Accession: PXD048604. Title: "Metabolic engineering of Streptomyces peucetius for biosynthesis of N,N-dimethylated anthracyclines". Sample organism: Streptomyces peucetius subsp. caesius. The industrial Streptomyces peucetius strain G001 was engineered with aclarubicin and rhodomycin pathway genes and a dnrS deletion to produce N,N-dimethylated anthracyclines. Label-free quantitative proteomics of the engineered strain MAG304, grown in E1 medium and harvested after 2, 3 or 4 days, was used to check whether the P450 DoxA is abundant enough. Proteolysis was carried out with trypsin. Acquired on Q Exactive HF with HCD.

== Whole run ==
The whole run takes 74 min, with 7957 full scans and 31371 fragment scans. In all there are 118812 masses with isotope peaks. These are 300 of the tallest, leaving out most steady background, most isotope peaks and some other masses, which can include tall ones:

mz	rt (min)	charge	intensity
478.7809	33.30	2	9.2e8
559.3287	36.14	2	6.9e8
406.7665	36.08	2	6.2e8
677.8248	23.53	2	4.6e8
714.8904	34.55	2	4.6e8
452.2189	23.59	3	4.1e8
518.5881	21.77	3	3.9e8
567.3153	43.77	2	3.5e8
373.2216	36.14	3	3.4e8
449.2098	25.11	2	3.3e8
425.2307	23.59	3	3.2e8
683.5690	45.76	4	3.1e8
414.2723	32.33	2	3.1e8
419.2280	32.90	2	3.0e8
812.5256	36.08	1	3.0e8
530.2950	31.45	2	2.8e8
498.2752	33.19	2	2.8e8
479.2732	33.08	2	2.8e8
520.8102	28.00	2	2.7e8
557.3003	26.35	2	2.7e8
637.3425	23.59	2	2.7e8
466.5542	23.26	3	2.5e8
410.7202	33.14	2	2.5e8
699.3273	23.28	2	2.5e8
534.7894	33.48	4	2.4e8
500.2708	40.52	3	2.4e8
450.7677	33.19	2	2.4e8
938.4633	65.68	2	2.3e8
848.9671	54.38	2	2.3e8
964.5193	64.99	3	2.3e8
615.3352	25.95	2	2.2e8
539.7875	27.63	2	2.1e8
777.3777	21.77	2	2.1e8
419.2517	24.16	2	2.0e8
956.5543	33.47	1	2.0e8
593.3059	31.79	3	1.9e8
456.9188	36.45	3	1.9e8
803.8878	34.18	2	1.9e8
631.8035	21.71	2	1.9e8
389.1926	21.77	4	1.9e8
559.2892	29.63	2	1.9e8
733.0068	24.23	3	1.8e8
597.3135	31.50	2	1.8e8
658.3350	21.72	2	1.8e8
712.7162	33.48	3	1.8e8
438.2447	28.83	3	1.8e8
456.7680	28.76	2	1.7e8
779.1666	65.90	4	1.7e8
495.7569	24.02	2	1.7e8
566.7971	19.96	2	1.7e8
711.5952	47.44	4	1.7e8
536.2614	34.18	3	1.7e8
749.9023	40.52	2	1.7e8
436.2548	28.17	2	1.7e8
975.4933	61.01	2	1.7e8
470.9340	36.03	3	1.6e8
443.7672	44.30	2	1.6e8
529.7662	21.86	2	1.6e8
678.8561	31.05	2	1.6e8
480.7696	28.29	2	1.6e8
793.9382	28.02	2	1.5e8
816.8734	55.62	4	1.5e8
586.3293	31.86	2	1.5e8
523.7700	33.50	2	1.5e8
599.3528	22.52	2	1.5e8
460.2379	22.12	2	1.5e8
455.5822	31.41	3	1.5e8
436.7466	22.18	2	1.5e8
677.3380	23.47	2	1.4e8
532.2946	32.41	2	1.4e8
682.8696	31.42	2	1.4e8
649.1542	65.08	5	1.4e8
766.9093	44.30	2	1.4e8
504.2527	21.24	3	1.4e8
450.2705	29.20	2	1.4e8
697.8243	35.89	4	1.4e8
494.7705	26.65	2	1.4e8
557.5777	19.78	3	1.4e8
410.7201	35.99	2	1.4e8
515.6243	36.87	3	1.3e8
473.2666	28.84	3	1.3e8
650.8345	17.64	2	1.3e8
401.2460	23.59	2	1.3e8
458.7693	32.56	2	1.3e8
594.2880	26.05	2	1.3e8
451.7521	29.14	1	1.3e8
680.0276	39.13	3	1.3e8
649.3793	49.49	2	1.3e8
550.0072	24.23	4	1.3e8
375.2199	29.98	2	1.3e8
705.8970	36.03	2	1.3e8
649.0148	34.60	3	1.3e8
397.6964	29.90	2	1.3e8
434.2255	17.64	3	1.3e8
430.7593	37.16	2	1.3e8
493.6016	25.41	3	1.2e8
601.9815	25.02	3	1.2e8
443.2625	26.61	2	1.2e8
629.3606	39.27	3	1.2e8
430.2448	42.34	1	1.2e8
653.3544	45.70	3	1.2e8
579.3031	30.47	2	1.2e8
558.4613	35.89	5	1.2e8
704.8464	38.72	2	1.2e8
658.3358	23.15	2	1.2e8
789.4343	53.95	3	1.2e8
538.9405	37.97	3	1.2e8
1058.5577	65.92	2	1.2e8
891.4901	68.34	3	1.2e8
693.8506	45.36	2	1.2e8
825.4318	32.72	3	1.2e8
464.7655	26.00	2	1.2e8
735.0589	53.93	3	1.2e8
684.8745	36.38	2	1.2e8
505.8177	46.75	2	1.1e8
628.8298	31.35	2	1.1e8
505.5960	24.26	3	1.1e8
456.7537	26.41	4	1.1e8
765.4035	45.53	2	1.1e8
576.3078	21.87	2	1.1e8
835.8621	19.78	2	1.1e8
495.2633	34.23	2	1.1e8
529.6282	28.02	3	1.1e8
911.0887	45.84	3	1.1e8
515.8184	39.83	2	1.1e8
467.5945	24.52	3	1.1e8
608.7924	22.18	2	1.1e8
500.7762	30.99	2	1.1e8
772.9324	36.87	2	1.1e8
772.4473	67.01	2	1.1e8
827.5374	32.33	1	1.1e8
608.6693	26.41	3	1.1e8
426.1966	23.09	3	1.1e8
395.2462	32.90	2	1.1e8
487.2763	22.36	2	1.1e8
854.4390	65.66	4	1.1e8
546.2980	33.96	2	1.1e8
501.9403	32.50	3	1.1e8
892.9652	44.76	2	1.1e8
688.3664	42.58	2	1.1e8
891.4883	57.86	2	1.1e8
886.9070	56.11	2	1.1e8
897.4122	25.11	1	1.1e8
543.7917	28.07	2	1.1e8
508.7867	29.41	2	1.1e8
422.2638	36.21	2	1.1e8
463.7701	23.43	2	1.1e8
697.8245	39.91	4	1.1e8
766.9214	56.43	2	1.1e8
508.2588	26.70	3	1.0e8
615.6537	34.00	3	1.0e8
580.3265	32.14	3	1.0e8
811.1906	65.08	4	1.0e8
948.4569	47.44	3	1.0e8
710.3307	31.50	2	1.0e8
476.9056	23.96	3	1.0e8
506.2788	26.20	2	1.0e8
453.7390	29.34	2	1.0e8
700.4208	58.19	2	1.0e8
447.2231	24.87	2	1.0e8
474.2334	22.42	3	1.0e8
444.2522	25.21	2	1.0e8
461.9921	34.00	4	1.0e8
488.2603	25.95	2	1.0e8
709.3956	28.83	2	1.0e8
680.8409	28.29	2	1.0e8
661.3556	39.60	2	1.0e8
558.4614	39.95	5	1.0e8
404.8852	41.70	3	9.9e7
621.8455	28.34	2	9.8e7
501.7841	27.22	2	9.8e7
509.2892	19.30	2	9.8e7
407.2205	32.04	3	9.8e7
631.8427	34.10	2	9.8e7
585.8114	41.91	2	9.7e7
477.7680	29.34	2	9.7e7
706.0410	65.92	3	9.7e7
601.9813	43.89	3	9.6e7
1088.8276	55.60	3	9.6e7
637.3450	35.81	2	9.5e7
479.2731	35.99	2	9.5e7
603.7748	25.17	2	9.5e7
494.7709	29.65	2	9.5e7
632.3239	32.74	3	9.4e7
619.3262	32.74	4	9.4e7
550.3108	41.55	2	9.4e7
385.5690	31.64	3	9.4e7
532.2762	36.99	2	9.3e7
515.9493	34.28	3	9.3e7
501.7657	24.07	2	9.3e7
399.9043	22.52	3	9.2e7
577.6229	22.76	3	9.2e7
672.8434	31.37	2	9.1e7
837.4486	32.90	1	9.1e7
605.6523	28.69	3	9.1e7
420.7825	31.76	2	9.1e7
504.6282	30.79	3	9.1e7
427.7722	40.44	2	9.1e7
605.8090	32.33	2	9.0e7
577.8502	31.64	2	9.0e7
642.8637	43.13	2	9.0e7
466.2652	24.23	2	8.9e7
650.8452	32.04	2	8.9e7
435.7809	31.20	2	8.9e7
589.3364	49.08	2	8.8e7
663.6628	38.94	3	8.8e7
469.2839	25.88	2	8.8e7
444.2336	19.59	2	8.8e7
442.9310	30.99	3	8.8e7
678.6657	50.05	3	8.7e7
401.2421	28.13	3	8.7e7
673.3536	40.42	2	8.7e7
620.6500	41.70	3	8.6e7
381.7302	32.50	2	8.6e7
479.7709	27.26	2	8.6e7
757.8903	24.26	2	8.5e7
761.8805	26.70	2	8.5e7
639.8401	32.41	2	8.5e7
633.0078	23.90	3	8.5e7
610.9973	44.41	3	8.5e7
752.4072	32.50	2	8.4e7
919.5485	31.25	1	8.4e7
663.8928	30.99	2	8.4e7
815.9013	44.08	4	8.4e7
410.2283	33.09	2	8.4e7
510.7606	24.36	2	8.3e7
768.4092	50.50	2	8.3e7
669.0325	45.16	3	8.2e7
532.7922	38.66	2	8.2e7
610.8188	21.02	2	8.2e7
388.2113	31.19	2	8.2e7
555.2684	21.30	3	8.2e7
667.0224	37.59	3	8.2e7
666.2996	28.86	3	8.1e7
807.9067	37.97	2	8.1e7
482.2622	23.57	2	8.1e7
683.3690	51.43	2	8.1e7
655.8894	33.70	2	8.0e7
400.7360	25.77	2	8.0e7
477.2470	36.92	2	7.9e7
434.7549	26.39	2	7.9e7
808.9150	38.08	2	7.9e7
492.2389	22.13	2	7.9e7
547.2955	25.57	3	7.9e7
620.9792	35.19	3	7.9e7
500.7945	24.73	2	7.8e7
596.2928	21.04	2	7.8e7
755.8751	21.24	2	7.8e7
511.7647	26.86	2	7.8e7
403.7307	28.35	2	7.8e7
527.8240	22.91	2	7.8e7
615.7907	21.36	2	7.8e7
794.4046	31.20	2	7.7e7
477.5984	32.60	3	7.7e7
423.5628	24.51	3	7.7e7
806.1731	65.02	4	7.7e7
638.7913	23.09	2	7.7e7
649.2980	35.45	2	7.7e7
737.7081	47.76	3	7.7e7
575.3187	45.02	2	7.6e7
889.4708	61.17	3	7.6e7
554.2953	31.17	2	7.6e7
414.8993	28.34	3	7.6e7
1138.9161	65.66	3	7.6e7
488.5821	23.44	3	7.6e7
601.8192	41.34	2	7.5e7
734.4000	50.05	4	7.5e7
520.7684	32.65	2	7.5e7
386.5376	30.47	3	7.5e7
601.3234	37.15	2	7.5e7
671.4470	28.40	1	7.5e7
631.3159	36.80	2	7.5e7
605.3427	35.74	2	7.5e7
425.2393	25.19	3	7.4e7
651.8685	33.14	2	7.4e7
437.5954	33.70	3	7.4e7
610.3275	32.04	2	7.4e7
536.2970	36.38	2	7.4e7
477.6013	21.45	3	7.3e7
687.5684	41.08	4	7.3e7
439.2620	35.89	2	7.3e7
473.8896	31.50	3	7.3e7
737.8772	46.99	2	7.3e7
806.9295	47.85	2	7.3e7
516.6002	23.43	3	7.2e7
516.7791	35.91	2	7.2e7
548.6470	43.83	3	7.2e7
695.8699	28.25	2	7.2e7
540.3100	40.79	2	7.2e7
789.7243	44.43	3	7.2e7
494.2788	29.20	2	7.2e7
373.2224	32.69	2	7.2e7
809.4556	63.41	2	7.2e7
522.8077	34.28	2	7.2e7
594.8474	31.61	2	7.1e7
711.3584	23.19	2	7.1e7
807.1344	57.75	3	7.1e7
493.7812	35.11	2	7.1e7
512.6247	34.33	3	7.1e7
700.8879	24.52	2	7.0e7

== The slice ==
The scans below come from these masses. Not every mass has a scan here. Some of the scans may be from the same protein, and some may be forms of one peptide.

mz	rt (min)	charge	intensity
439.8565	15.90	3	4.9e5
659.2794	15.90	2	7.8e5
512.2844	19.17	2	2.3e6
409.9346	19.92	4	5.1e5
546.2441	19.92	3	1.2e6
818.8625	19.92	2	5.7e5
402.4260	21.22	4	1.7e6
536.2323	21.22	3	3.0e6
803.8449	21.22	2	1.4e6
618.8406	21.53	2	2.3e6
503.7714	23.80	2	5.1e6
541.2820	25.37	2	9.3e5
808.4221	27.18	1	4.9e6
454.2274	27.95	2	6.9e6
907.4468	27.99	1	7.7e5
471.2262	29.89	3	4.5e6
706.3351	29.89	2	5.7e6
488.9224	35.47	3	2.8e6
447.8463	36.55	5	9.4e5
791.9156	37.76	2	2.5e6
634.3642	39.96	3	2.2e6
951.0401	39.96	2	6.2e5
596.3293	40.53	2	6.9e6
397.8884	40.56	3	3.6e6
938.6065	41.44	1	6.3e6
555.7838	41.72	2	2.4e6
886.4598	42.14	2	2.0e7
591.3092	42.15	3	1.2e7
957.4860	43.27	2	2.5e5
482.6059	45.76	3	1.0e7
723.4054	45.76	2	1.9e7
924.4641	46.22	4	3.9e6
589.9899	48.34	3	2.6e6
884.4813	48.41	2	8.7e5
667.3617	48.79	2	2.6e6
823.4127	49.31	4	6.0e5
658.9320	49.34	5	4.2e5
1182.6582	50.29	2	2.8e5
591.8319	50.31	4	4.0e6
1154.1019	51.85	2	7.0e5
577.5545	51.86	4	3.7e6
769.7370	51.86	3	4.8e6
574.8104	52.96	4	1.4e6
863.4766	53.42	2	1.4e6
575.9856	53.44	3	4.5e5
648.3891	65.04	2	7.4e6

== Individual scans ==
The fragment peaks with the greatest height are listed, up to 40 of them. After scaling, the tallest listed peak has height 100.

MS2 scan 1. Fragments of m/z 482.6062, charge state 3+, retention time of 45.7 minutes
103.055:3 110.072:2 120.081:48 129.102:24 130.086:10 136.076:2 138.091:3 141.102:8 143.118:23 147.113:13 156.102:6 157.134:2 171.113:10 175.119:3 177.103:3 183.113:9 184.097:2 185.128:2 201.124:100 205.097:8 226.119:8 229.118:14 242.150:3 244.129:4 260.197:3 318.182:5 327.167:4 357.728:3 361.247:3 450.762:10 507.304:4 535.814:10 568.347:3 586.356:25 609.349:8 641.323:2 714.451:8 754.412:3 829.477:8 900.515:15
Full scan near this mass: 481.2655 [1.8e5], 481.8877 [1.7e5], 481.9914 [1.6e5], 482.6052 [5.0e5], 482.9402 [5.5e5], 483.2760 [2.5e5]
Sequence: DLFGIADKPQTIK - near certain
What each peak is: 201.124 a2; 120.081 immonium F; 586.356 y5; 129.102 y1-H2O; 143.118 int. GI-CO; 900.515 y8; 229.118 b2; 147.113 y1; 535.814 y10 2+; 450.762 y8 2+; 171.113 int. GI; 130.086 y1-NH3; 714.451 y6; 609.349 y11 2+; 829.477 y7; 205.097 int. FG; 226.119 int. PQ; 318.182 int. LFG; 507.304 y9 2+; 327.167 int. PQT; 244.129 int. DK; 361.247 y3; 568.347 y5-H2O; 260.197 y2; 177.103 int. FG-CO; 357.728 y6 2+; 242.150 int. GIA; 185.128 int. IA; 157.134 int. IA-CO

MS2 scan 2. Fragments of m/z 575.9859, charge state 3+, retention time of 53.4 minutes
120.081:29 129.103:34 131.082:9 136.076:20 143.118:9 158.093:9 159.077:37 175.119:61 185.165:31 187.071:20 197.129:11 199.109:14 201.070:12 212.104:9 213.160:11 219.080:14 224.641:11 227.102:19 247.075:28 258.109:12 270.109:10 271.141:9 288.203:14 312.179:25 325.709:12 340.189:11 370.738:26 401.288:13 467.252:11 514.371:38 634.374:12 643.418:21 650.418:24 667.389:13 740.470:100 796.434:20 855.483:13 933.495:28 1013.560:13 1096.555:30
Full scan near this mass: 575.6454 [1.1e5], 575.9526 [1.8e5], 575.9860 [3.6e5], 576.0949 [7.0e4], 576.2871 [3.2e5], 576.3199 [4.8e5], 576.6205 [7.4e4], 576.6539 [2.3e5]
Sequence: VLGTEAAASADPELLLR - near certain
What each peak is: 740.470 y6; 175.119 y1; 514.371 y4; 159.077 int. GT; 185.165 a2; 370.738 y6 2+; 643.418 y5; 187.071 int. AD; 227.102 int. PE; 199.109 int. PE-CO; 288.203 y2; 1013.560 y9; 401.288 y3; 340.189 int. PEL; 213.160 b2; 131.082 int. GT-CO; 158.093 y1-NH3

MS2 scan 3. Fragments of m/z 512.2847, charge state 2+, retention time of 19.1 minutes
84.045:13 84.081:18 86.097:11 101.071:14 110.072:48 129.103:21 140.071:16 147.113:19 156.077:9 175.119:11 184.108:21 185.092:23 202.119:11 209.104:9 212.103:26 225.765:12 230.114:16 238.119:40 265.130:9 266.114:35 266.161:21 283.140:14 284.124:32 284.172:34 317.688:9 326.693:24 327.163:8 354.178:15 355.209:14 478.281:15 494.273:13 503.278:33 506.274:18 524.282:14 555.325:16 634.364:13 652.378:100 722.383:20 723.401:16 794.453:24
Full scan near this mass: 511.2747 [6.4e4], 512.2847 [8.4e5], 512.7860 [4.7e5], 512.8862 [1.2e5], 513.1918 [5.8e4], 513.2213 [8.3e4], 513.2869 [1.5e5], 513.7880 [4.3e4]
Sequence: QTAAPSLAHK - near certain
What each peak is: 652.378 y6; 110.072 immonium H; 284.172 y2; 503.278 prec-H2O 2+; 284.124 b3-NH3; 212.103 b2-H2O; 794.453 y8; 326.693 y6 2+; 185.092 int. PS; 266.161 y2-H2O; 129.103 y1-H2O; 722.383 b8-H2O; 147.113 y1; 506.274 int. PSLAH; 84.081 immonium K-NH3; 230.114 b2; 555.325 y5; 354.178 b4-H2O; 355.209 y3; 101.071 a1; 283.140 b3-H2O; 84.045 immonium Q-NH3; 634.364 y6-H2O; 202.119 a2; 86.097 immonium L/I; 317.688 y6-H2O 2+; 209.104 int. AH

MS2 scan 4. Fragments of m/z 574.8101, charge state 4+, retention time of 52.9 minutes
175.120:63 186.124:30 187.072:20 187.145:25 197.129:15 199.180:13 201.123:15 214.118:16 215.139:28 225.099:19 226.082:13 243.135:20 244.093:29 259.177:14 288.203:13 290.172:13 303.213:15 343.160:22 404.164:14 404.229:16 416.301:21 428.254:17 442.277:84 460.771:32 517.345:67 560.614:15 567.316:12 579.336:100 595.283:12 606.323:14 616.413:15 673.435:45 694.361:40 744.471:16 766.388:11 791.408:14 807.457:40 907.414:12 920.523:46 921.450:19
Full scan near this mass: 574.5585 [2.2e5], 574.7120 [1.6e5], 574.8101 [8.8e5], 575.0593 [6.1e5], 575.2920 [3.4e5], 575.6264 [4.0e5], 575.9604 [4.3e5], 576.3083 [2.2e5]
Sequence: none found

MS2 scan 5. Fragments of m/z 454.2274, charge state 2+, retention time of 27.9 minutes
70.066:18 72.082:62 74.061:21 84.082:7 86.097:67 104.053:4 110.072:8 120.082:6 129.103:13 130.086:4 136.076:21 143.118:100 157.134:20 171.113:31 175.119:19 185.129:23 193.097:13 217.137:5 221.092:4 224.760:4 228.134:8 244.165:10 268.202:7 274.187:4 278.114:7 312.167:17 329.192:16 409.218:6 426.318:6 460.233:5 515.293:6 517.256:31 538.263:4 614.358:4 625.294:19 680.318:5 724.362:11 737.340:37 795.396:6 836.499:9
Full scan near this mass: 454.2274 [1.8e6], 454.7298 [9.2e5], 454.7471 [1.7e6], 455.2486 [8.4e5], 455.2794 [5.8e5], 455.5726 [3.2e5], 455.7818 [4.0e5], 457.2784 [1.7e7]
Sequence: AVGYGMPGR - near certain
What each peak is: 143.118 a2; 72.082 immonium V; 737.340 y7; 171.113 b2; 517.256 y5; 136.076 immonium Y; 175.119 y1; 70.066 immonium P; 312.167 y3-NH3; 329.192 y3; 193.097 int. GY-CO; 228.134 b3; 278.114 int. GYG; 460.233 y4; 680.318 y6; 104.053 immonium M; 221.092 int. GY
Another precursor seems to contribute: IAVSEYAR (2+), giving 185.129 b2; 409.218 y3; 538.263 y4; 625.294 y5; 724.362 y6; 795.396 y7

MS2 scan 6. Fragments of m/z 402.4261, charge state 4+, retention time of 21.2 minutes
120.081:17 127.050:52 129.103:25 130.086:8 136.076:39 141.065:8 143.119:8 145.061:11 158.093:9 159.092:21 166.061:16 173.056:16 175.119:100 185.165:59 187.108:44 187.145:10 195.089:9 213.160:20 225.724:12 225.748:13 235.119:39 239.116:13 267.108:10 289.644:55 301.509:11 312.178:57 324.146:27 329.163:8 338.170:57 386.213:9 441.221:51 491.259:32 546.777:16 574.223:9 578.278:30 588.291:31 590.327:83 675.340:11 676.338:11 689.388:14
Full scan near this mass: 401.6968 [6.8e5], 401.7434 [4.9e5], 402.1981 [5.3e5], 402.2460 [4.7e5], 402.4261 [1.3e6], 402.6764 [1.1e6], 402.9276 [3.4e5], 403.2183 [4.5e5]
Sequence: GDWHTGYDPHEHR - near certain
What each peak is: 175.119 y1; 312.178 y2; 338.170 y5 2+; 289.644 y4 2+; 441.221 y3; 136.076 immonium Y; 235.119 int. PH; 578.278 y4; 324.146 int. WH; 159.092 immonium W; 173.056 b2; 239.116 int. HT; 145.061 a2; 675.340 y5; 267.108 int. HE; 158.093 y1-NH3; 329.163 y5-H2O 2+

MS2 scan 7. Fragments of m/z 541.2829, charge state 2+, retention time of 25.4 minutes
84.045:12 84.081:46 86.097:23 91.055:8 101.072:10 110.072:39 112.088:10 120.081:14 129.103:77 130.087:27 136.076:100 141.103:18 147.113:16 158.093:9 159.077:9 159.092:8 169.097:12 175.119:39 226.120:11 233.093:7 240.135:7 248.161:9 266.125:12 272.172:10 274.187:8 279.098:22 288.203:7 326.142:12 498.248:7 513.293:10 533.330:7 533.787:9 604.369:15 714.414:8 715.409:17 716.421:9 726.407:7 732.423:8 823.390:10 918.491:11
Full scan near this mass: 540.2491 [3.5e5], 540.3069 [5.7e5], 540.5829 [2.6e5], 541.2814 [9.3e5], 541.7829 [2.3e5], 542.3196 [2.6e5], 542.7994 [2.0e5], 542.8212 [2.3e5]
Sequence: YN[+0.9840]AQATALTK - near certain
What each peak is: 136.076 immonium Y; 129.103 y1-H2O; 84.081 immonium K-NH3; 130.087 y1-NH3; 86.097 immonium L/I; 279.098 b2; 147.113 y1; 604.369 y6; 84.045 immonium Q-NH3; 918.491 y9; 101.072 immonium Q; 248.161 y2; 714.414 y7-H2O; 732.423 y7; 533.330 y5

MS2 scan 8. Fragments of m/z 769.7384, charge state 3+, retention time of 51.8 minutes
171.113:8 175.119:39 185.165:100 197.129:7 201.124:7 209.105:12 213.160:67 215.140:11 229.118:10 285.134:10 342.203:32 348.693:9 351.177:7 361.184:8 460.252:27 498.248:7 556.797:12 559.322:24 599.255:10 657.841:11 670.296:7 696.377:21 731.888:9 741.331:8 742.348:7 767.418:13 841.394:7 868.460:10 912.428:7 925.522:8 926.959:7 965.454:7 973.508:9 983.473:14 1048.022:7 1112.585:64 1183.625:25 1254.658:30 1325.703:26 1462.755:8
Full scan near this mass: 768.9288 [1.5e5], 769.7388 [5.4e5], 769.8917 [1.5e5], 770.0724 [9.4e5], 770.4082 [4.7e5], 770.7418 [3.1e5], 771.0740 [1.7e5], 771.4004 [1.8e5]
Sequence: LVELGADFHAAAPFTAHVVADR - near certain
What each peak is: 185.165 a2; 213.160 b2; 1112.585 y10; 175.119 y1; 342.203 b3; 1254.658 y12; 460.252 y4; 1325.703 y13; 1183.625 y11; 559.322 y5; 696.377 y6; 767.418 y7; 556.797 y10 2+; 209.105 int. HA; 285.134 int. FH; 868.460 y8; 229.118 int. VE; 731.888 y14 2+; 348.693 y6 2+; 1462.755 y14; 361.184 y3; 171.113 int. LG; 926.959 y18 2+; 1048.022 y20 2+; 201.124 int. VE-CO; 351.177 int. HAAA

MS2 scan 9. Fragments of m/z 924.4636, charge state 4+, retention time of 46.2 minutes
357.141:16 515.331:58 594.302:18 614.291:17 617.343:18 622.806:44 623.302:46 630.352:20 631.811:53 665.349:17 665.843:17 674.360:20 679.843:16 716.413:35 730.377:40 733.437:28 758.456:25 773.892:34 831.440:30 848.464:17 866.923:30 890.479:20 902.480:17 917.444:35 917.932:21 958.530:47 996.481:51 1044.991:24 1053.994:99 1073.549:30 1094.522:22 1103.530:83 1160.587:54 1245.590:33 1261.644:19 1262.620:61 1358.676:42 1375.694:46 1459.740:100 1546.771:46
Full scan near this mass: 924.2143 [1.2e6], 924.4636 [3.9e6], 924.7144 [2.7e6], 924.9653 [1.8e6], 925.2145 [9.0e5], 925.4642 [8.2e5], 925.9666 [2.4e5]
Sequence: QLAAHLVDAGNDGLIVN[+0.9840]GTTGESPTTSDAEKDQLVR with an M+1 precursor - very likely
What each peak is: 1459.740 y13; 1053.994 y20 2+; 1103.530 y21 2+; 1262.620 b13; 515.331 y4; 1160.587 y10; 631.811 b13 2+; 996.481 y19 2+; 958.530 y8; 1546.771 y14; 623.302 b13-NH3 2+; 1375.694 b14; 622.806 b13-H2O 2+; 1358.676 b14-NH3; 730.377 y13 2+; 917.444 y17 2+; 716.413 b7-NH3; 773.892 y14 2+; 1245.590 b13-NH3; 866.923 y16 2+; 831.440 b8-NH3; 1073.549 y9; 733.437 b7; 758.456 y6; 1044.991 y20-H2O 2+; 1094.522 y21-H2O 2+; 630.352 y5; 1261.644 y11; 617.343 b6-NH3; 594.302 b12-H2O 2+; 848.464 b8; 902.480 b9-NH3; 679.843 b14-NH3 2+

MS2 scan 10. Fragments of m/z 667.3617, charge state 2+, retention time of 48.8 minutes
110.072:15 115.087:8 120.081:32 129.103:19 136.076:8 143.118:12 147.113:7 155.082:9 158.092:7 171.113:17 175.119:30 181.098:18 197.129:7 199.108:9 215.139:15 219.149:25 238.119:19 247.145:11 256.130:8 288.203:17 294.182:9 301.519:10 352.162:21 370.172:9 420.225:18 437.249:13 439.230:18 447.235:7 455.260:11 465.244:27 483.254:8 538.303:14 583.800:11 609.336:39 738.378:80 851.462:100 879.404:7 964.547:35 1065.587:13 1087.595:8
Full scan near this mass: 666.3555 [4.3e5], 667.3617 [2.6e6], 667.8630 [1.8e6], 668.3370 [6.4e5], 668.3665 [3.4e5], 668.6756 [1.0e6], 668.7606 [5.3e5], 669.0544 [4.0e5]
Sequence: GGGPTLIEAVTYR - near certain
What each peak is: 851.462 y7; 738.378 y6; 609.336 y5; 964.547 y8; 175.119 y1; 465.244 b6-H2O; 352.162 b5-H2O; 238.119 int. GPT-H2O; 439.230 y3; 181.098 int. PT-H2O; 171.113 int. AV; 215.139 int. TL; 538.303 y4; 1065.587 y9; 143.118 int. AV-CO; 455.260 a6; 155.082 int. GP; 199.108 int. PT; 370.172 b5; 136.076 immonium Y; 256.130 int. GPT; 483.254 b6; 158.092 y1-NH3; 197.129 int. TL-H2O

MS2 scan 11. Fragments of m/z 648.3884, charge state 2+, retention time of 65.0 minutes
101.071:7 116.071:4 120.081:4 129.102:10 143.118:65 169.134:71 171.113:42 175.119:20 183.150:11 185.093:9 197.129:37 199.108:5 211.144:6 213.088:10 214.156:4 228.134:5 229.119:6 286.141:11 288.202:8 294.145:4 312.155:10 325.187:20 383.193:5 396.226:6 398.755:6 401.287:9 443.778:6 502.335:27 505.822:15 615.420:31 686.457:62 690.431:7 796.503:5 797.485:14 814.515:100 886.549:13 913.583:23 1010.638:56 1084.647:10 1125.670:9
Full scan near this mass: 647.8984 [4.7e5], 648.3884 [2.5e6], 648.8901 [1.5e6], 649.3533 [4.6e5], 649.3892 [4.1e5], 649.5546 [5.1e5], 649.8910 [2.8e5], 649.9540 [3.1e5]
Sequence: GLDPVQALTLLR - near certain
What each peak is: 814.515 y7; 169.134 int. PV-CO; 143.118 a2; 686.457 y6; 1010.638 y9; 171.113 b2; 197.129 int. PV; 615.420 y5; 502.335 y4; 913.583 y8; 175.119 y1; 325.187 int. PVQ; 505.822 y9 2+; 797.485 y7-NH3; 286.141 b3; 213.088 int. DP; 312.155 int. DPV; 1125.670 y10; 401.287 y3; 185.093 int. DP-CO; 288.202 y2; 101.071 immonium Q; 396.226 int. PVQA; 229.119 int. LD; 398.755 y7-H2O 2+; 796.503 y7-H2O; 383.193 b4; 228.134 int. VQ

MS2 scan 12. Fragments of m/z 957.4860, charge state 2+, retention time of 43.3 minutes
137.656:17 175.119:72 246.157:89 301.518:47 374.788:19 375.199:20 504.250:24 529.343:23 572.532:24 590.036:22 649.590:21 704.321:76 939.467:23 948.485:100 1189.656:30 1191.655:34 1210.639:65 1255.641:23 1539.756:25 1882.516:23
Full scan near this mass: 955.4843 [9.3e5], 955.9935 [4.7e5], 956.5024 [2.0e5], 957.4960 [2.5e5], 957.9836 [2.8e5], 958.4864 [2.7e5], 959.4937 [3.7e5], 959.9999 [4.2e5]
Sequence: EQAALLRAELDAEEEAR - very likely
What each peak is: 948.485 prec-H2O 2+; 246.157 y2; 704.321 y6; 175.119 y1; 1210.639 b11; 1539.756 b14; 504.250 y4; 375.199 y3

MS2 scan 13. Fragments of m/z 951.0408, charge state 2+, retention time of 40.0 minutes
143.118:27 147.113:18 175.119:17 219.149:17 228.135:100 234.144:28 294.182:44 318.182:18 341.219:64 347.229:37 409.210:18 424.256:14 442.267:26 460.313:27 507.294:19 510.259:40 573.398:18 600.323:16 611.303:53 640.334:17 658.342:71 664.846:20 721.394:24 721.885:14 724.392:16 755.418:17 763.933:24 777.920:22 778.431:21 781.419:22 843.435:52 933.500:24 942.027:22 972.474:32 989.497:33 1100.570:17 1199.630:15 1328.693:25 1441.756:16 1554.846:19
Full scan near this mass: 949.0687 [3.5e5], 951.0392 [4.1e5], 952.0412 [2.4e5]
Sequence: RVIGSAGSDEKVELLLSK - near certain
What each peak is: 843.435 b9; 347.229 y3; 972.474 b10; 234.144 y2; 460.313 y4; 1328.693 b13; 721.394 b14 2+; 777.920 b15 2+; 942.027 prec-H2O 2+; 664.846 b13 2+; 1554.846 b15; 147.113 y1; 573.398 y5; 1100.570 b11; 1441.756 b14; 600.323 b12 2+; 1199.630 b12

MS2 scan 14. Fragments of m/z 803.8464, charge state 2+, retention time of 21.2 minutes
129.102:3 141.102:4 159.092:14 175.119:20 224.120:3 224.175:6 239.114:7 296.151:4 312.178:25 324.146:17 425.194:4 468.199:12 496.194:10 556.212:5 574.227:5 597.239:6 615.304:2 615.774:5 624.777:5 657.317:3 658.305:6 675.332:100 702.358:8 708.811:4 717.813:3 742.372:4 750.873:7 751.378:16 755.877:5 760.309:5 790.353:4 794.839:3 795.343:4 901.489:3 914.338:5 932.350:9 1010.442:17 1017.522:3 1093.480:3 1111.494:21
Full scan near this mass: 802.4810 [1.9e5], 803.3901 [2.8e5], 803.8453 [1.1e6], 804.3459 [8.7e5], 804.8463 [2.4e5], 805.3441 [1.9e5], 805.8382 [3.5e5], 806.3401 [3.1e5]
Same neutral mass as scan 6, in a different charge state and at about the same time. Recurring here: scan 6's y1, y2 and y5.
Sequence: GDWHTGYDPHEHR - near certain
What each peak is: 675.332 y5; 312.178 y2; 1111.494 y9; 175.119 y1; 324.146 int. WH; 1010.442 y8; 159.092 immonium W; 468.199 a4; 496.194 b4; 932.350 b8; 239.114 int. HT; 597.239 b5; 658.305 y5-NH3; 615.774 y10-H2O 2+; 624.777 y10 2+; 914.338 b8-H2O; 296.151 int. WH-CO; 708.811 y11-H2O 2+; 795.343 prec-H2O 2+ isotope; 425.194 int. WHT; 790.353 y6; 794.839 prec-H2O 2+; 717.813 y11 2+; 1093.480 y9-H2O; 657.317 y5-H2O

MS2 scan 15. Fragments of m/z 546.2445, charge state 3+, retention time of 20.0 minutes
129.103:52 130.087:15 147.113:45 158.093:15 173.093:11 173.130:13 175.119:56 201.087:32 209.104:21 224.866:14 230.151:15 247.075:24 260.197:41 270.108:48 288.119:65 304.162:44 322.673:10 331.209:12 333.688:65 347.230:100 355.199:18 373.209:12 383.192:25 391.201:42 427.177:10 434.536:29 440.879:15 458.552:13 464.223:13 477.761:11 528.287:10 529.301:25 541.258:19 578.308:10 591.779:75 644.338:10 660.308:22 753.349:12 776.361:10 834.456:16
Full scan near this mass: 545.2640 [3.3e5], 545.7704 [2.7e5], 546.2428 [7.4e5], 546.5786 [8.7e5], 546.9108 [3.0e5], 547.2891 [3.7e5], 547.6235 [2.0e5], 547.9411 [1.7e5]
Sequence: MDAHTNADDATRYR - near certain
What each peak is: 591.779 y10 2+; 333.688 y5 2+; 288.119 int. DAT; 175.119 y1; 270.108 int. DAT-H2O; 391.201 y6 2+; 247.075 b2; 660.308 y11 2+; 541.258 y9 2+; 158.093 y1-NH3; 464.223 y12 3+; 578.308 y4-NH3

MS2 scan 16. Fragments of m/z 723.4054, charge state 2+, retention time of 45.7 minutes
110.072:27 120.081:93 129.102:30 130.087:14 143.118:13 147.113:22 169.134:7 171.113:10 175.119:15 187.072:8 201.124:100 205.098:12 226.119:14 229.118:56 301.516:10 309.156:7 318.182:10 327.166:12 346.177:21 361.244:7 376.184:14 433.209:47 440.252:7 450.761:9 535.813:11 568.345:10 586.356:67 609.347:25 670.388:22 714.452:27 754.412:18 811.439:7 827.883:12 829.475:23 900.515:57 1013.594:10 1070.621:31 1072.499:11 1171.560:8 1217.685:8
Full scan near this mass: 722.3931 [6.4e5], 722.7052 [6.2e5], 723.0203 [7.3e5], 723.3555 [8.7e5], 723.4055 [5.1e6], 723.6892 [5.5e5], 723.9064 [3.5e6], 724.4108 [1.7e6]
Same neutral mass as scan 1, in a different charge state and at about the same time. The peaks in common include that scan's y3, y5, y6, y7, y8, y8 2+, y10 2+ and y11 2+.
Sequence: DLFGIADKPQTIK - near certain
What each peak is: 201.124 a2; 120.081 immonium F; 586.356 y5; 900.515 y8; 229.118 b2; 433.209 b4; 1070.621 y10; 129.102 y1-H2O; 714.452 y6; 609.347 y11 2+; 829.475 y7; 147.113 y1; 376.184 b3; 130.087 y1-NH3; 226.119 int. PQ; 143.118 int. GI-CO; 327.166 int. PQT; 205.098 int. FG; 535.813 y10 2+; 568.345 y5-H2O; 318.182 int. LFG; 1013.594 y9; 171.113 int. GI; 450.761 y8 2+; 1217.685 y11; 187.072 int. AD; 440.252 int. PQTI; 361.244 y3; 309.156 int. PQT-H2O

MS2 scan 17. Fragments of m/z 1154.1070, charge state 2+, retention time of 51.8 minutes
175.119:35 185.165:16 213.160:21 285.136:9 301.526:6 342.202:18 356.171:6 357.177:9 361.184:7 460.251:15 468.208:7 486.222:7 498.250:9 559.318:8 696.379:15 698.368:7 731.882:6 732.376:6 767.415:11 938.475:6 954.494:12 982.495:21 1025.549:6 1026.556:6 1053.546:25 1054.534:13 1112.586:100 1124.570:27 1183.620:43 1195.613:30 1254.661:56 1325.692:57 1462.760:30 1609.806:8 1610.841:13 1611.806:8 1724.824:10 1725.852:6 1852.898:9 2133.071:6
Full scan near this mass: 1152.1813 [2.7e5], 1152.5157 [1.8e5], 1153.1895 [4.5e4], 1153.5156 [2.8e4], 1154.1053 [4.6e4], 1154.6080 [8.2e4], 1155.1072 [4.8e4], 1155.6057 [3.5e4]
The same neutral mass as scan 8, at another charge and at about the same time. Recurring here: that scan's y6, y7, y10, y11, y12, y13, y14 and y14 2+.
Sequence: LVELGADFHAAAPFTAHVVADR - near certain
What each peak is: 1112.586 y10; 1325.692 y13; 1254.661 y12; 1183.620 y11; 175.119 y1; 1462.760 y14; 1195.613 b12; 1124.570 b11; 1053.546 b10; 982.495 b9; 213.160 b2; 342.202 b3; 185.165 a2; 460.251 y4; 696.379 y6; 767.415 y7; 1724.824 y16; 357.177 int. LGAD; 285.136 int. FH; 1852.898 y18; 1609.806 y15; 1611.806 b16; 559.318 y5; 361.184 y3; 698.368 b7; 731.882 y14 2+; 2133.071 b21; 356.171 int. FHA

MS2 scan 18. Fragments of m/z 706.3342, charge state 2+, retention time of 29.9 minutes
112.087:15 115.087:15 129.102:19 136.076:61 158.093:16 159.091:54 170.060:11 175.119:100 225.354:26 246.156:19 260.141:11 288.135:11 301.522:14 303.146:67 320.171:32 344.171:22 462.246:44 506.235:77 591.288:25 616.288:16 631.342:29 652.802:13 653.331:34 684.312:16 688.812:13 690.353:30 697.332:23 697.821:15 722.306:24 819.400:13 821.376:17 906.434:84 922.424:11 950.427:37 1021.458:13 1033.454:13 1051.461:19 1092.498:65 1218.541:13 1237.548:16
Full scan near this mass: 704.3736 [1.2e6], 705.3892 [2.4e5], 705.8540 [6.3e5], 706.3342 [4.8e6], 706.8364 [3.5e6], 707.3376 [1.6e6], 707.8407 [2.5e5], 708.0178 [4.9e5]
Sequence: YRADSEVETWR - near certain
What each peak is: 175.119 y1; 906.434 y7; 506.235 b4; 303.146 b2-NH3; 1092.498 y9; 136.076 immonium Y; 159.091 immonium W; 462.246 y3; 950.427 b8; 320.171 b2; 690.353 y5; 591.288 y4; 722.306 b6; 697.332 prec-H2O 2+; 344.171 y2-NH3; 1051.461 b9; 821.376 b7; 158.093 y1-NH3; 1237.548 b10; 616.288 y10-NH3 2+; 112.087 immonium R-NH3; 697.821 prec-NH3 2+; 1033.454 b9-H2O; 819.400 y6; 1021.458 y8; 288.135 b5-H2O 2+; 922.424 a8

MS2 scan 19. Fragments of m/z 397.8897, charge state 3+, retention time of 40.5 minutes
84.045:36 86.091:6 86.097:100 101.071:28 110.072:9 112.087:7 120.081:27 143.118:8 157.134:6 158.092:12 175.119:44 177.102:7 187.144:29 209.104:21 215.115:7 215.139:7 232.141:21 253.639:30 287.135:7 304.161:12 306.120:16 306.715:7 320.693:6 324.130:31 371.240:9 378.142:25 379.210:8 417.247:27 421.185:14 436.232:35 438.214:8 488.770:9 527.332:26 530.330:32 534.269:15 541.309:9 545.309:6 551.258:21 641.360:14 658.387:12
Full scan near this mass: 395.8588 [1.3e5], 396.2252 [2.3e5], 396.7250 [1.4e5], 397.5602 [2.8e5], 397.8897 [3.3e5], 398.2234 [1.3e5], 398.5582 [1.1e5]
Sequence: AHDPIQLLER - near certain
What each peak is: 86.097 immonium L/I; 175.119 y1; 84.045 immonium E-H2O; 530.330 y4; 324.130 b3; 101.071 immonium Q; 417.247 y3; 209.104 b2; 306.120 b3-H2O; 534.269 b5; 421.185 b4; 641.360 y5-NH3; 158.092 y1-NH3; 658.387 y5; 304.161 y2; 110.072 immonium H; 287.135 y2-NH3; 112.087 immonium R-NH3; 320.693 y5-H2O 2+

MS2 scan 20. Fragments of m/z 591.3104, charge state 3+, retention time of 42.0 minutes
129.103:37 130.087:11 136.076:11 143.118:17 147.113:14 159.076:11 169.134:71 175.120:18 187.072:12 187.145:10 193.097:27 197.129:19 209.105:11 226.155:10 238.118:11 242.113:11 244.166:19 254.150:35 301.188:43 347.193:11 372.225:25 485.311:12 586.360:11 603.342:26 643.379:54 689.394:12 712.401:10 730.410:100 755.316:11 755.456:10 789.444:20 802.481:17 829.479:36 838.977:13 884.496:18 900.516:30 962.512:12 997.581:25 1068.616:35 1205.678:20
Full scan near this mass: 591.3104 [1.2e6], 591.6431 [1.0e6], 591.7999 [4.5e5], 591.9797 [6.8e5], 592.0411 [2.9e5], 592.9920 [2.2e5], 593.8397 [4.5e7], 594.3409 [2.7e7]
Sequence: GTLADGEEVAVSGTLAGPK - near certain
What each peak is: 730.410 y8; 643.379 y7; 301.188 y3; 129.103 y1-H2O; 829.479 y9; 254.150 b3-H2O; 900.516 y10; 372.225 y4; 244.166 y2; 147.113 y1; 187.072 int. AD; 485.311 y5; 159.076 b2; 586.360 y6; 755.316 b8-H2O; 130.087 y1-NH3; 226.155 y2-H2O; 712.401 y8-H2O

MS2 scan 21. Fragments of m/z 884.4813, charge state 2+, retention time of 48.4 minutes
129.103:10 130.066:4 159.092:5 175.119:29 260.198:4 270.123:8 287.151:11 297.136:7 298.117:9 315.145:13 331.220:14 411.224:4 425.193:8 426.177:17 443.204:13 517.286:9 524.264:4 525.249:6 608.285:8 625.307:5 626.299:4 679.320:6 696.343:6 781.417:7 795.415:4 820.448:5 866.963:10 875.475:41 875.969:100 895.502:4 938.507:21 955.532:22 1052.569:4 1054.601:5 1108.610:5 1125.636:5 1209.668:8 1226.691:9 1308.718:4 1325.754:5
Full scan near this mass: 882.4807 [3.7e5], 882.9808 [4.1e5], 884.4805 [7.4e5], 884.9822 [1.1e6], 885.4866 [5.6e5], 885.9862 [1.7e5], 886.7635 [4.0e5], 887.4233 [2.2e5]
Sequence: QWQVTAVPVLEGERR - near certain
What each peak is: 875.969 prec-NH3 2+; 875.475 prec-H2O 2+; 175.119 y1; 955.532 y8; 938.507 y8-NH3; 426.177 b3-NH3; 331.220 y2; 443.204 b3; 315.145 b2; 287.151 a2; 517.286 y4; 298.117 b2-NH3; 1226.691 y11; 425.193 b3-H2O; 1209.668 y11-NH3; 297.136 b2-H2O; 696.343 b6-H2O; 525.249 b4-NH3; 820.448 y14 2+; 1325.754 y12; 1054.601 y9; 1125.636 y10; 1108.610 y10-NH3; 159.092 immonium W; 625.307 b5-H2O; 524.264 b4-H2O; 795.415 b7-H2O; 626.299 b5-NH3

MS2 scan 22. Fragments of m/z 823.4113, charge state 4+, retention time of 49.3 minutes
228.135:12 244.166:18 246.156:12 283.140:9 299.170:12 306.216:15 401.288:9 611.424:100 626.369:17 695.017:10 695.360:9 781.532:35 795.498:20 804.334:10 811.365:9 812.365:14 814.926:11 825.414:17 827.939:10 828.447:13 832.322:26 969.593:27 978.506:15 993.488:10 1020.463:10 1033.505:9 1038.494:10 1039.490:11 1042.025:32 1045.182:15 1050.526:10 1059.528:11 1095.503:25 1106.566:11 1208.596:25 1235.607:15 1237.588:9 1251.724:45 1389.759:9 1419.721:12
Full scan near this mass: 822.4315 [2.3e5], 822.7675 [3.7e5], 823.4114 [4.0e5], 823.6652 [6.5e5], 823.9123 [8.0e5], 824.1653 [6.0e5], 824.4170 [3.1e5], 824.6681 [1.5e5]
Sequence: SASGPITHETGGLPSEDHEHPGQGMGIPLILR - very likely
What each peak is: 611.424 y5; 1251.724 y12; 781.532 y7; 1042.025 y19 2+; 969.593 y9; 1095.503 b12; 1208.596 b13; 626.369 y12 2+; 306.216 y5 2+; 828.447 y15 2+ isotope; 228.135 int. GGL; 1039.490 b31 3+; 695.017 y19 3+; 993.488 y18 2+; 1020.463 b20 2+; 1038.494 b11; 827.939 y15 2+; 401.288 y3; 283.140 int. PGQ; 1033.505 y19-NH3 2+

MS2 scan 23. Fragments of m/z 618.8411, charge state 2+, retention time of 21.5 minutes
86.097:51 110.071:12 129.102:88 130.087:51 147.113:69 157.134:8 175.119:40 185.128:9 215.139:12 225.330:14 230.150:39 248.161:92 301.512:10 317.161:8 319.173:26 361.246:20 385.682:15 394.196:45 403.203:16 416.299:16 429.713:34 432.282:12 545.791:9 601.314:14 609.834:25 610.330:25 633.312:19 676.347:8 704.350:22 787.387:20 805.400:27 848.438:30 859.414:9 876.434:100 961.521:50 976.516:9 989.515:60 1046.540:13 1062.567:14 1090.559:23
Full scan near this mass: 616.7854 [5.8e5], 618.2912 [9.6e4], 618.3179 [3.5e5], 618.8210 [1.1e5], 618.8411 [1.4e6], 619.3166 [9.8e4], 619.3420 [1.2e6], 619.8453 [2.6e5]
Sequence: RYNAQATALTK - near certain
What each peak is: 876.434 b8; 248.161 y2; 129.102 y1-H2O; 147.113 y1; 989.515 b9; 86.097 immonium L/I; 130.087 y1-NH3; 961.521 a9; 394.196 b7-H2O 2+; 230.150 y2-H2O; 429.713 b8-H2O 2+; 848.438 a8; 805.400 b7; 610.330 prec-NH3 2+; 609.834 prec-H2O 2+; 1090.559 b10; 704.350 b6; 787.387 b7-H2O; 361.246 y3; 633.312 b5; 403.203 b7 2+; 1062.567 y10-H2O; 215.139 int. LT; 432.282 y4; 859.414 b8-NH3; 545.791 b10 2+; 185.128 int. AL; 157.134 int. AL-CO; 317.161 b5 2+

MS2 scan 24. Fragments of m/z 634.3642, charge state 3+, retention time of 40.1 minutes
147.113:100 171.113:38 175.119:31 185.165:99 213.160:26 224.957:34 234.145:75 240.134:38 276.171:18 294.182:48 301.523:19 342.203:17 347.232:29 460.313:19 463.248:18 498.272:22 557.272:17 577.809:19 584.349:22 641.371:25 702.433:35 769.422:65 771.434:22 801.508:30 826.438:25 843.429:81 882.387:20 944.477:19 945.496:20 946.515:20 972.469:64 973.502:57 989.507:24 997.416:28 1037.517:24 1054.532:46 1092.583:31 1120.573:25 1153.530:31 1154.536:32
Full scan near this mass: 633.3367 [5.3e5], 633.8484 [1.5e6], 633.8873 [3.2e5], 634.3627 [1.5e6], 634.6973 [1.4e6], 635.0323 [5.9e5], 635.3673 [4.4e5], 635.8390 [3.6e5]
The same neutral mass as scan 13, in a different charge state and at about the same time. Recurring here: scan 13's b9, b10, y1, y2, y3 and y4.
Sequence: RVIGSAGSDEKVELLLSK - near certain
What each peak is: 147.113 y1; 843.429 b9; 234.145 y2; 769.422 b15-NH3 2+; 972.469 b10; 702.433 y6; 801.508 y7; 347.232 y3; 641.371 b7; 584.349 b6; 460.313 y4; 944.477 a10; 342.203 int. VEL

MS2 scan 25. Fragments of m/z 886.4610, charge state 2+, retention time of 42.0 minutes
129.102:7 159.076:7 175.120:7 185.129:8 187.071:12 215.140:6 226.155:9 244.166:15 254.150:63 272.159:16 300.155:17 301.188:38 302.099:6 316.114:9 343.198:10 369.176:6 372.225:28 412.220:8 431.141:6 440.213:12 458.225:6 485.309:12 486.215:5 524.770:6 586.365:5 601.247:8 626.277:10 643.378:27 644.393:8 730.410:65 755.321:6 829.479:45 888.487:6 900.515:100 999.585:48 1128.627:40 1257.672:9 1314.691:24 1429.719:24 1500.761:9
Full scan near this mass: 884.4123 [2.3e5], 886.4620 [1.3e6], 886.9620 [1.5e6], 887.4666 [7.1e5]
The same neutral mass as scan 20, at another charge and at about the same time. Shared peaks include that scan's y2, y3, y4, y5, y7, y8, y9 and y10.
Sequence: GTLADGEEVAVSGTLAGPK - near certain
What each peak is: 900.515 y10; 730.410 y8; 254.150 b3-H2O; 999.585 y11; 829.479 y9; 1128.627 y12; 301.188 y3; 372.225 y4; 643.378 y7; 1314.691 y14; 1429.719 y15; 300.155 int. LAD; 272.159 b3; 244.166 y2; 440.213 b5-H2O; 187.071 int. AD; 485.309 y5; 343.198 b4; 626.277 b7-H2O; 1257.672 y13; 226.155 y2-H2O; 316.114 int. GEE; 1500.761 y16; 185.129 int. LA; 129.102 y1-H2O; 159.076 b2; 431.141 int. DGEE; 302.099 int. DGE; 755.321 b8-H2O; 458.225 b5; 215.140 int. TL

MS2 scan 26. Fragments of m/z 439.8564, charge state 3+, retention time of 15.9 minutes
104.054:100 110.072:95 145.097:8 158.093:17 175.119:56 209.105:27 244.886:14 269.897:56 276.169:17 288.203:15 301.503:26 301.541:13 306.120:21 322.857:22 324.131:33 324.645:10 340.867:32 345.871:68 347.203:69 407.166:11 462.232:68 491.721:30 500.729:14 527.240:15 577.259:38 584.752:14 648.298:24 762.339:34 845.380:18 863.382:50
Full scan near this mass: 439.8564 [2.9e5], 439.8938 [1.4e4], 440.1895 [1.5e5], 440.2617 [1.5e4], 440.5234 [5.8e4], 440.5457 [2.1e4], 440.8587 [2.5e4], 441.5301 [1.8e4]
Sequence: MDAHTNADDATR - near certain
What each peak is: 104.054 immonium M; 110.072 immonium H; 347.203 y3; 462.232 y4; 175.119 y1; 863.382 y8; 577.259 y5; 762.339 y7; 324.131 int. DAH; 491.721 y9-H2O 2+; 209.105 int. AH; 648.298 y6; 845.380 y8-H2O; 276.169 y2; 158.093 y1-NH3; 527.240 y10-H2O 2+; 584.752 y11-H2O 2+; 500.729 y9 2+; 324.645 y6 2+

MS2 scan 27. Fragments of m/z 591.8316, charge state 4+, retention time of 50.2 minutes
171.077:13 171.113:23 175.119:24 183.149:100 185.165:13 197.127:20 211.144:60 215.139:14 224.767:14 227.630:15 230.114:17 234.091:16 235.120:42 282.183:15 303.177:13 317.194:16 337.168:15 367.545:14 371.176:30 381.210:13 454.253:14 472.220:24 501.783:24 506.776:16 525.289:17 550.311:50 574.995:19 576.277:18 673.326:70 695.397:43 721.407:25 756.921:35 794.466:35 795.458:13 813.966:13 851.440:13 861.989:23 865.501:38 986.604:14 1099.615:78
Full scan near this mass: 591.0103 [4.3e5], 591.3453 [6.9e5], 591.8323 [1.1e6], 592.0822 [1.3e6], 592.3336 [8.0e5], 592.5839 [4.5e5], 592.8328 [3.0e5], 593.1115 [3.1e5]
Sequence: VAPLC[+57.0215]TPLATQLPHAVGLAHAAR - near certain
What each peak is: 183.149 int. PL-CO; 1099.615 y11; 211.144 int. PL; 550.311 y11 2+; 695.397 y7; 235.120 int. PH; 865.501 y9; 756.921 y15 2+; 794.466 y8; 371.176 int. PLC[+57.0215]; 721.407 y14 2+; 175.119 y1; 501.783 y10 2+; 472.220 int. PLC[+57.0215]T; 171.113 b2; 861.989 y17 2+; 574.995 y17 3+; 525.289 y5; 230.114 int. TQ; 317.194 y3; 227.630 y4 2+; 282.183 int. APL; 454.253 y4

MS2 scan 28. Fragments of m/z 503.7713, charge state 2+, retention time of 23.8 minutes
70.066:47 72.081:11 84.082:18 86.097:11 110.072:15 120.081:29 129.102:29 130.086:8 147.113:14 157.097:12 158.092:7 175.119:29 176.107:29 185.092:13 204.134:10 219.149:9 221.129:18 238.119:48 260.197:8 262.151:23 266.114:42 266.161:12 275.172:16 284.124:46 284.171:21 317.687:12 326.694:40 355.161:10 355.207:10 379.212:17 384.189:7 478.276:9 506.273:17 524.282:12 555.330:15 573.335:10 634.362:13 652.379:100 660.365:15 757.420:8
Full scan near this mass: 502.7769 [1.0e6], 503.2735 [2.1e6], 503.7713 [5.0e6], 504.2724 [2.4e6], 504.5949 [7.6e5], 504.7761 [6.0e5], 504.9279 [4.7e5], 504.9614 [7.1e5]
Against scan 3, the neutral mass is about 17.03 Da lighter. The peaks in common include scan 3's y1, y2, y3, y5, y6 and y6 2+.
Sequence: [-17.0265]-QTAAPSLAHK - near certain
What each peak is: 652.379 y6; 70.066 immonium P; 284.124 b3; 266.114 b3-H2O; 326.694 y6 2+; 129.102 y1-H2O; 284.171 y2; 84.082 immonium K-NH3; 506.273 int. PSLAH; 555.330 y5; 110.072 immonium H; 147.113 y1; 185.092 a2; 634.362 y6-H2O; 317.687 y6-H2O 2+; 266.161 y2-H2O; 86.097 immonium L/I; 355.207 y3; 355.161 b4; 130.086 y1-NH3

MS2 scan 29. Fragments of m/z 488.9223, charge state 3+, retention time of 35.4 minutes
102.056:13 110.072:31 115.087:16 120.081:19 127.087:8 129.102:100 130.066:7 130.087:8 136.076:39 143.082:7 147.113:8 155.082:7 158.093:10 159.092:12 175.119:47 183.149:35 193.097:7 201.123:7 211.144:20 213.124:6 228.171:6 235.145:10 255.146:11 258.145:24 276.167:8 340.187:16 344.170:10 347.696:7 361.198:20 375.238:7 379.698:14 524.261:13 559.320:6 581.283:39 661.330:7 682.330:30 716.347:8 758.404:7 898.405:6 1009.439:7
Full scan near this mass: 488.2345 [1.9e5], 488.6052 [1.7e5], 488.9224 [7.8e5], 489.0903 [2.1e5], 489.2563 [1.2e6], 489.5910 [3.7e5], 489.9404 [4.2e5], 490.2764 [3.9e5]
Sequence: VKPLESETGYWR - near certain
What each peak is: 175.119 y1; 581.283 y4; 136.076 immonium Y; 682.330 y5; 211.144 b2-NH3; 361.198 y2; 340.187 int. PLE; 524.261 y3; 102.056 immonium E; 159.092 immonium W; 158.093 y1-NH3; 344.170 y2-NH3; 1009.439 y8-H2O; 228.171 b2; 898.405 y7

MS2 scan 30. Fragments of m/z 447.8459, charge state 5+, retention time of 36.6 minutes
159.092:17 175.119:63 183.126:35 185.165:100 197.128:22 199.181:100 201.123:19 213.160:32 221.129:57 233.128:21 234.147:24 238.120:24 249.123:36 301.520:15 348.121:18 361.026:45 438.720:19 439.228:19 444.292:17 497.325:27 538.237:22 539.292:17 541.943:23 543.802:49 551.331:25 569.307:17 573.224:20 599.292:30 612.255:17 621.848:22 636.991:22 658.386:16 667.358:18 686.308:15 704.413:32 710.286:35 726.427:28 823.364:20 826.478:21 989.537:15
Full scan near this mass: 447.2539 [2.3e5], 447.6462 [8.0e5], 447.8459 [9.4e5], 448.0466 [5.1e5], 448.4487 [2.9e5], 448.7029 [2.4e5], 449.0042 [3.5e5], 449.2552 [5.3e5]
Sequence: VILIGDERDHPYERPPLSK with an M+1 precursor - very likely
What each peak is: 185.165 a2; 543.802 y9 2+; 213.160 b2; 599.292 y15 3+; 234.147 y2; 541.943 y13 3+; 636.991 y16 3+; 538.237 int. ERDH; 826.478 y7; 989.537 y8

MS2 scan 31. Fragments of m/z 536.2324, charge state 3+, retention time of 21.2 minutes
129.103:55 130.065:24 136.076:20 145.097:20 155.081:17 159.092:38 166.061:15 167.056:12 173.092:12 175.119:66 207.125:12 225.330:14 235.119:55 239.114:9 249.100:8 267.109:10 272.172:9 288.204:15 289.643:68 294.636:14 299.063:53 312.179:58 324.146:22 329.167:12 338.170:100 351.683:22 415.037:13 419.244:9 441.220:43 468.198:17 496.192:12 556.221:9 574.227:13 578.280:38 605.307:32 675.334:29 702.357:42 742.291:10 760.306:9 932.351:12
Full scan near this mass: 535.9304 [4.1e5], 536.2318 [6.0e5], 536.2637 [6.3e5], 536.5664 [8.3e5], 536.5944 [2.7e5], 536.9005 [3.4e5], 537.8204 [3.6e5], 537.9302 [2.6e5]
Same neutral mass as scan 6, in a different charge state and at about the same time. Recurring here: scan 6's y1, y2, y3, y4, y4 2+, y5 and y5 2+.
Sequence: GDWHTGYDPHEHR - near certain
What each peak is: 338.170 y5 2+; 289.643 y4 2+; 175.119 y1; 312.179 y2; 235.119 int. PH; 441.220 y3; 159.092 immonium W; 578.280 y4; 675.334 y5; 324.146 int. WH; 136.076 immonium Y; 468.198 a4; 207.125 int. PH-CO; 329.167 y5-H2O 2+; 496.192 b4; 932.351 b8; 267.109 int. HE; 239.114 int. HT; 249.100 int. HE-H2O

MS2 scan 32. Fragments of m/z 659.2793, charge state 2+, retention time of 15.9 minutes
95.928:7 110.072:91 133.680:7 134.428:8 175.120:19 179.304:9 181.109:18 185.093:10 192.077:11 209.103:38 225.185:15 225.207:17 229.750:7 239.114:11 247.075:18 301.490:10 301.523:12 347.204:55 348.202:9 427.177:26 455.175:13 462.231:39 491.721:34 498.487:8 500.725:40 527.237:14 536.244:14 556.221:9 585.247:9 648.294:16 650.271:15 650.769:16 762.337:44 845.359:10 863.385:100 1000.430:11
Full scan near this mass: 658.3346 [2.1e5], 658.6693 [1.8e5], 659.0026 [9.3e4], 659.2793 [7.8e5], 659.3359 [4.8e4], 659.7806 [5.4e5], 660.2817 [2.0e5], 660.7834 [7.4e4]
Same neutral mass as scan 26, at another charge and at about the same time. Shared peaks include scan 26's y1, y3, y4, y6, y7, y8 and y9 2+.
Sequence: MDAHTNADDATR - near certain
What each peak is: 863.385 y8; 110.072 immonium H; 347.204 y3; 762.337 y7; 500.725 y9 2+; 462.231 y4; 209.103 int. AH; 491.721 y9-H2O 2+; 427.177 a4; 175.120 y1; 181.109 int. AH-CO; 247.075 b2; 648.294 y6; 650.769 prec-NH3 2+; 650.271 prec-H2O 2+; 536.244 y10 2+; 527.237 y10-H2O 2+; 455.175 b4; 239.114 int. HT; 585.247 y11-NH3 2+; 556.221 b5

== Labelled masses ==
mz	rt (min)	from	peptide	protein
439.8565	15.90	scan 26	MDAHTNADDATR	pdhA
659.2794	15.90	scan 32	MDAHTNADDATR	pdhA
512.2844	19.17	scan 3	QTAAPSLAHK	pdhA
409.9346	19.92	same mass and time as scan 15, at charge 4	MDAHTNADDATRYR	pdhA
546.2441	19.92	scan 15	MDAHTNADDATRYR	pdhA
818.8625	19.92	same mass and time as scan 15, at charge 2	MDAHTNADDATRYR	pdhA
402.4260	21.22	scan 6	GDWHTGYDPHEHR	pdhA
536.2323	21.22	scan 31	GDWHTGYDPHEHR	pdhA
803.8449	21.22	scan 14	GDWHTGYDPHEHR	pdhA
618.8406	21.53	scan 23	RYNAQATALTK	pdhA
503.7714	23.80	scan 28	[-17.0265]-QTAAPSLAHK	pdhA
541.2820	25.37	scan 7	YN[+0.9840]AQATALTK	pdhA
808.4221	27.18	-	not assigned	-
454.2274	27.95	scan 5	AVGYGMPGR	pdhA
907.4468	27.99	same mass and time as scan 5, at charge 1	AVGYGMPGR	pdhA
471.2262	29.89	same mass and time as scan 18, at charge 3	YRADSEVETWR	pdhA
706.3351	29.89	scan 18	YRADSEVETWR	pdhA
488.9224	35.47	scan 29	VKPLESETGYWR	-
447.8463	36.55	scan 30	VILIGDERDHPYERPPLSK with an M+1 precursor	-
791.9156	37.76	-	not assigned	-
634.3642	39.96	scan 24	RVIGSAGSDEKVELLLSK	-
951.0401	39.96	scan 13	RVIGSAGSDEKVELLLSK	-
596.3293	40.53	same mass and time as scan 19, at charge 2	AHDPIQLLER	pdhA
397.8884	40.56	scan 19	AHDPIQLLER	pdhA
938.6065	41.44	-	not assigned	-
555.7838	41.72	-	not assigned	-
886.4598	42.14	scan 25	GTLADGEEVAVSGTLAGPK	-
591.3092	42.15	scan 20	GTLADGEEVAVSGTLAGPK	-
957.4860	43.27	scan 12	EQAALLRAELDAEEEAR	pdhA
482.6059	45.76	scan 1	DLFGIADKPQTIK	-
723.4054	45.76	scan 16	DLFGIADKPQTIK	-
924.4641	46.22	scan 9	QLAAHLVDAGNDGLIVN[+0.9840]GTTGESPTTSDAEKDQLVR with an M+1 precursor	-
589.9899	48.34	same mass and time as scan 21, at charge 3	QWQVTAVPVLEGERR	-
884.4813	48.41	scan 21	QWQVTAVPVLEGERR	-
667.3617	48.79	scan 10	GGGPTLIEAVTYR	pdhA
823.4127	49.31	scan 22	SASGPITHETGGLPSEDHEHPGQGMGIPLILR	-
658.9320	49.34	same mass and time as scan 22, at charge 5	SASGPITHETGGLPSEDHEHPGQGMGIPLILR	-
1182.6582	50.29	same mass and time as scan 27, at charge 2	VAPLC[+57.0215]TPLATQLPHAVGLAHAAR	pdhA
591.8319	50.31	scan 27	VAPLC[+57.0215]TPLATQLPHAVGLAHAAR	pdhA
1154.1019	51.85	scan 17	LVELGADFHAAAPFTAHVVADR	-
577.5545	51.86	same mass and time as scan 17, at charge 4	LVELGADFHAAAPFTAHVVADR	-
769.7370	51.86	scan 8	LVELGADFHAAAPFTAHVVADR	-
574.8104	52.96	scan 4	not assigned	-
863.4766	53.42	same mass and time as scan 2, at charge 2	VLGTEAAASADPELLLR	pdhA
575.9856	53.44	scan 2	VLGTEAAASADPELLLR	pdhA
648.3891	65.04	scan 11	GLDPVQALTLLR	pdhA

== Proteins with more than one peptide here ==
- Scans 2, 3, 5, 6, 7, 10, 11, 12, 14, 15, 18, 19, 23, 26, 27, 28, 31 and 32: 14 peptides of Pyruvate dehydrogenase (Acetyl-transferring) E1 component subunit alpha (pdhA, A0ABY6IHU1). These scans cover residues 40-56, 66-76, 120-167, 221-239, 263-308 and 364-380 of its 380 residues.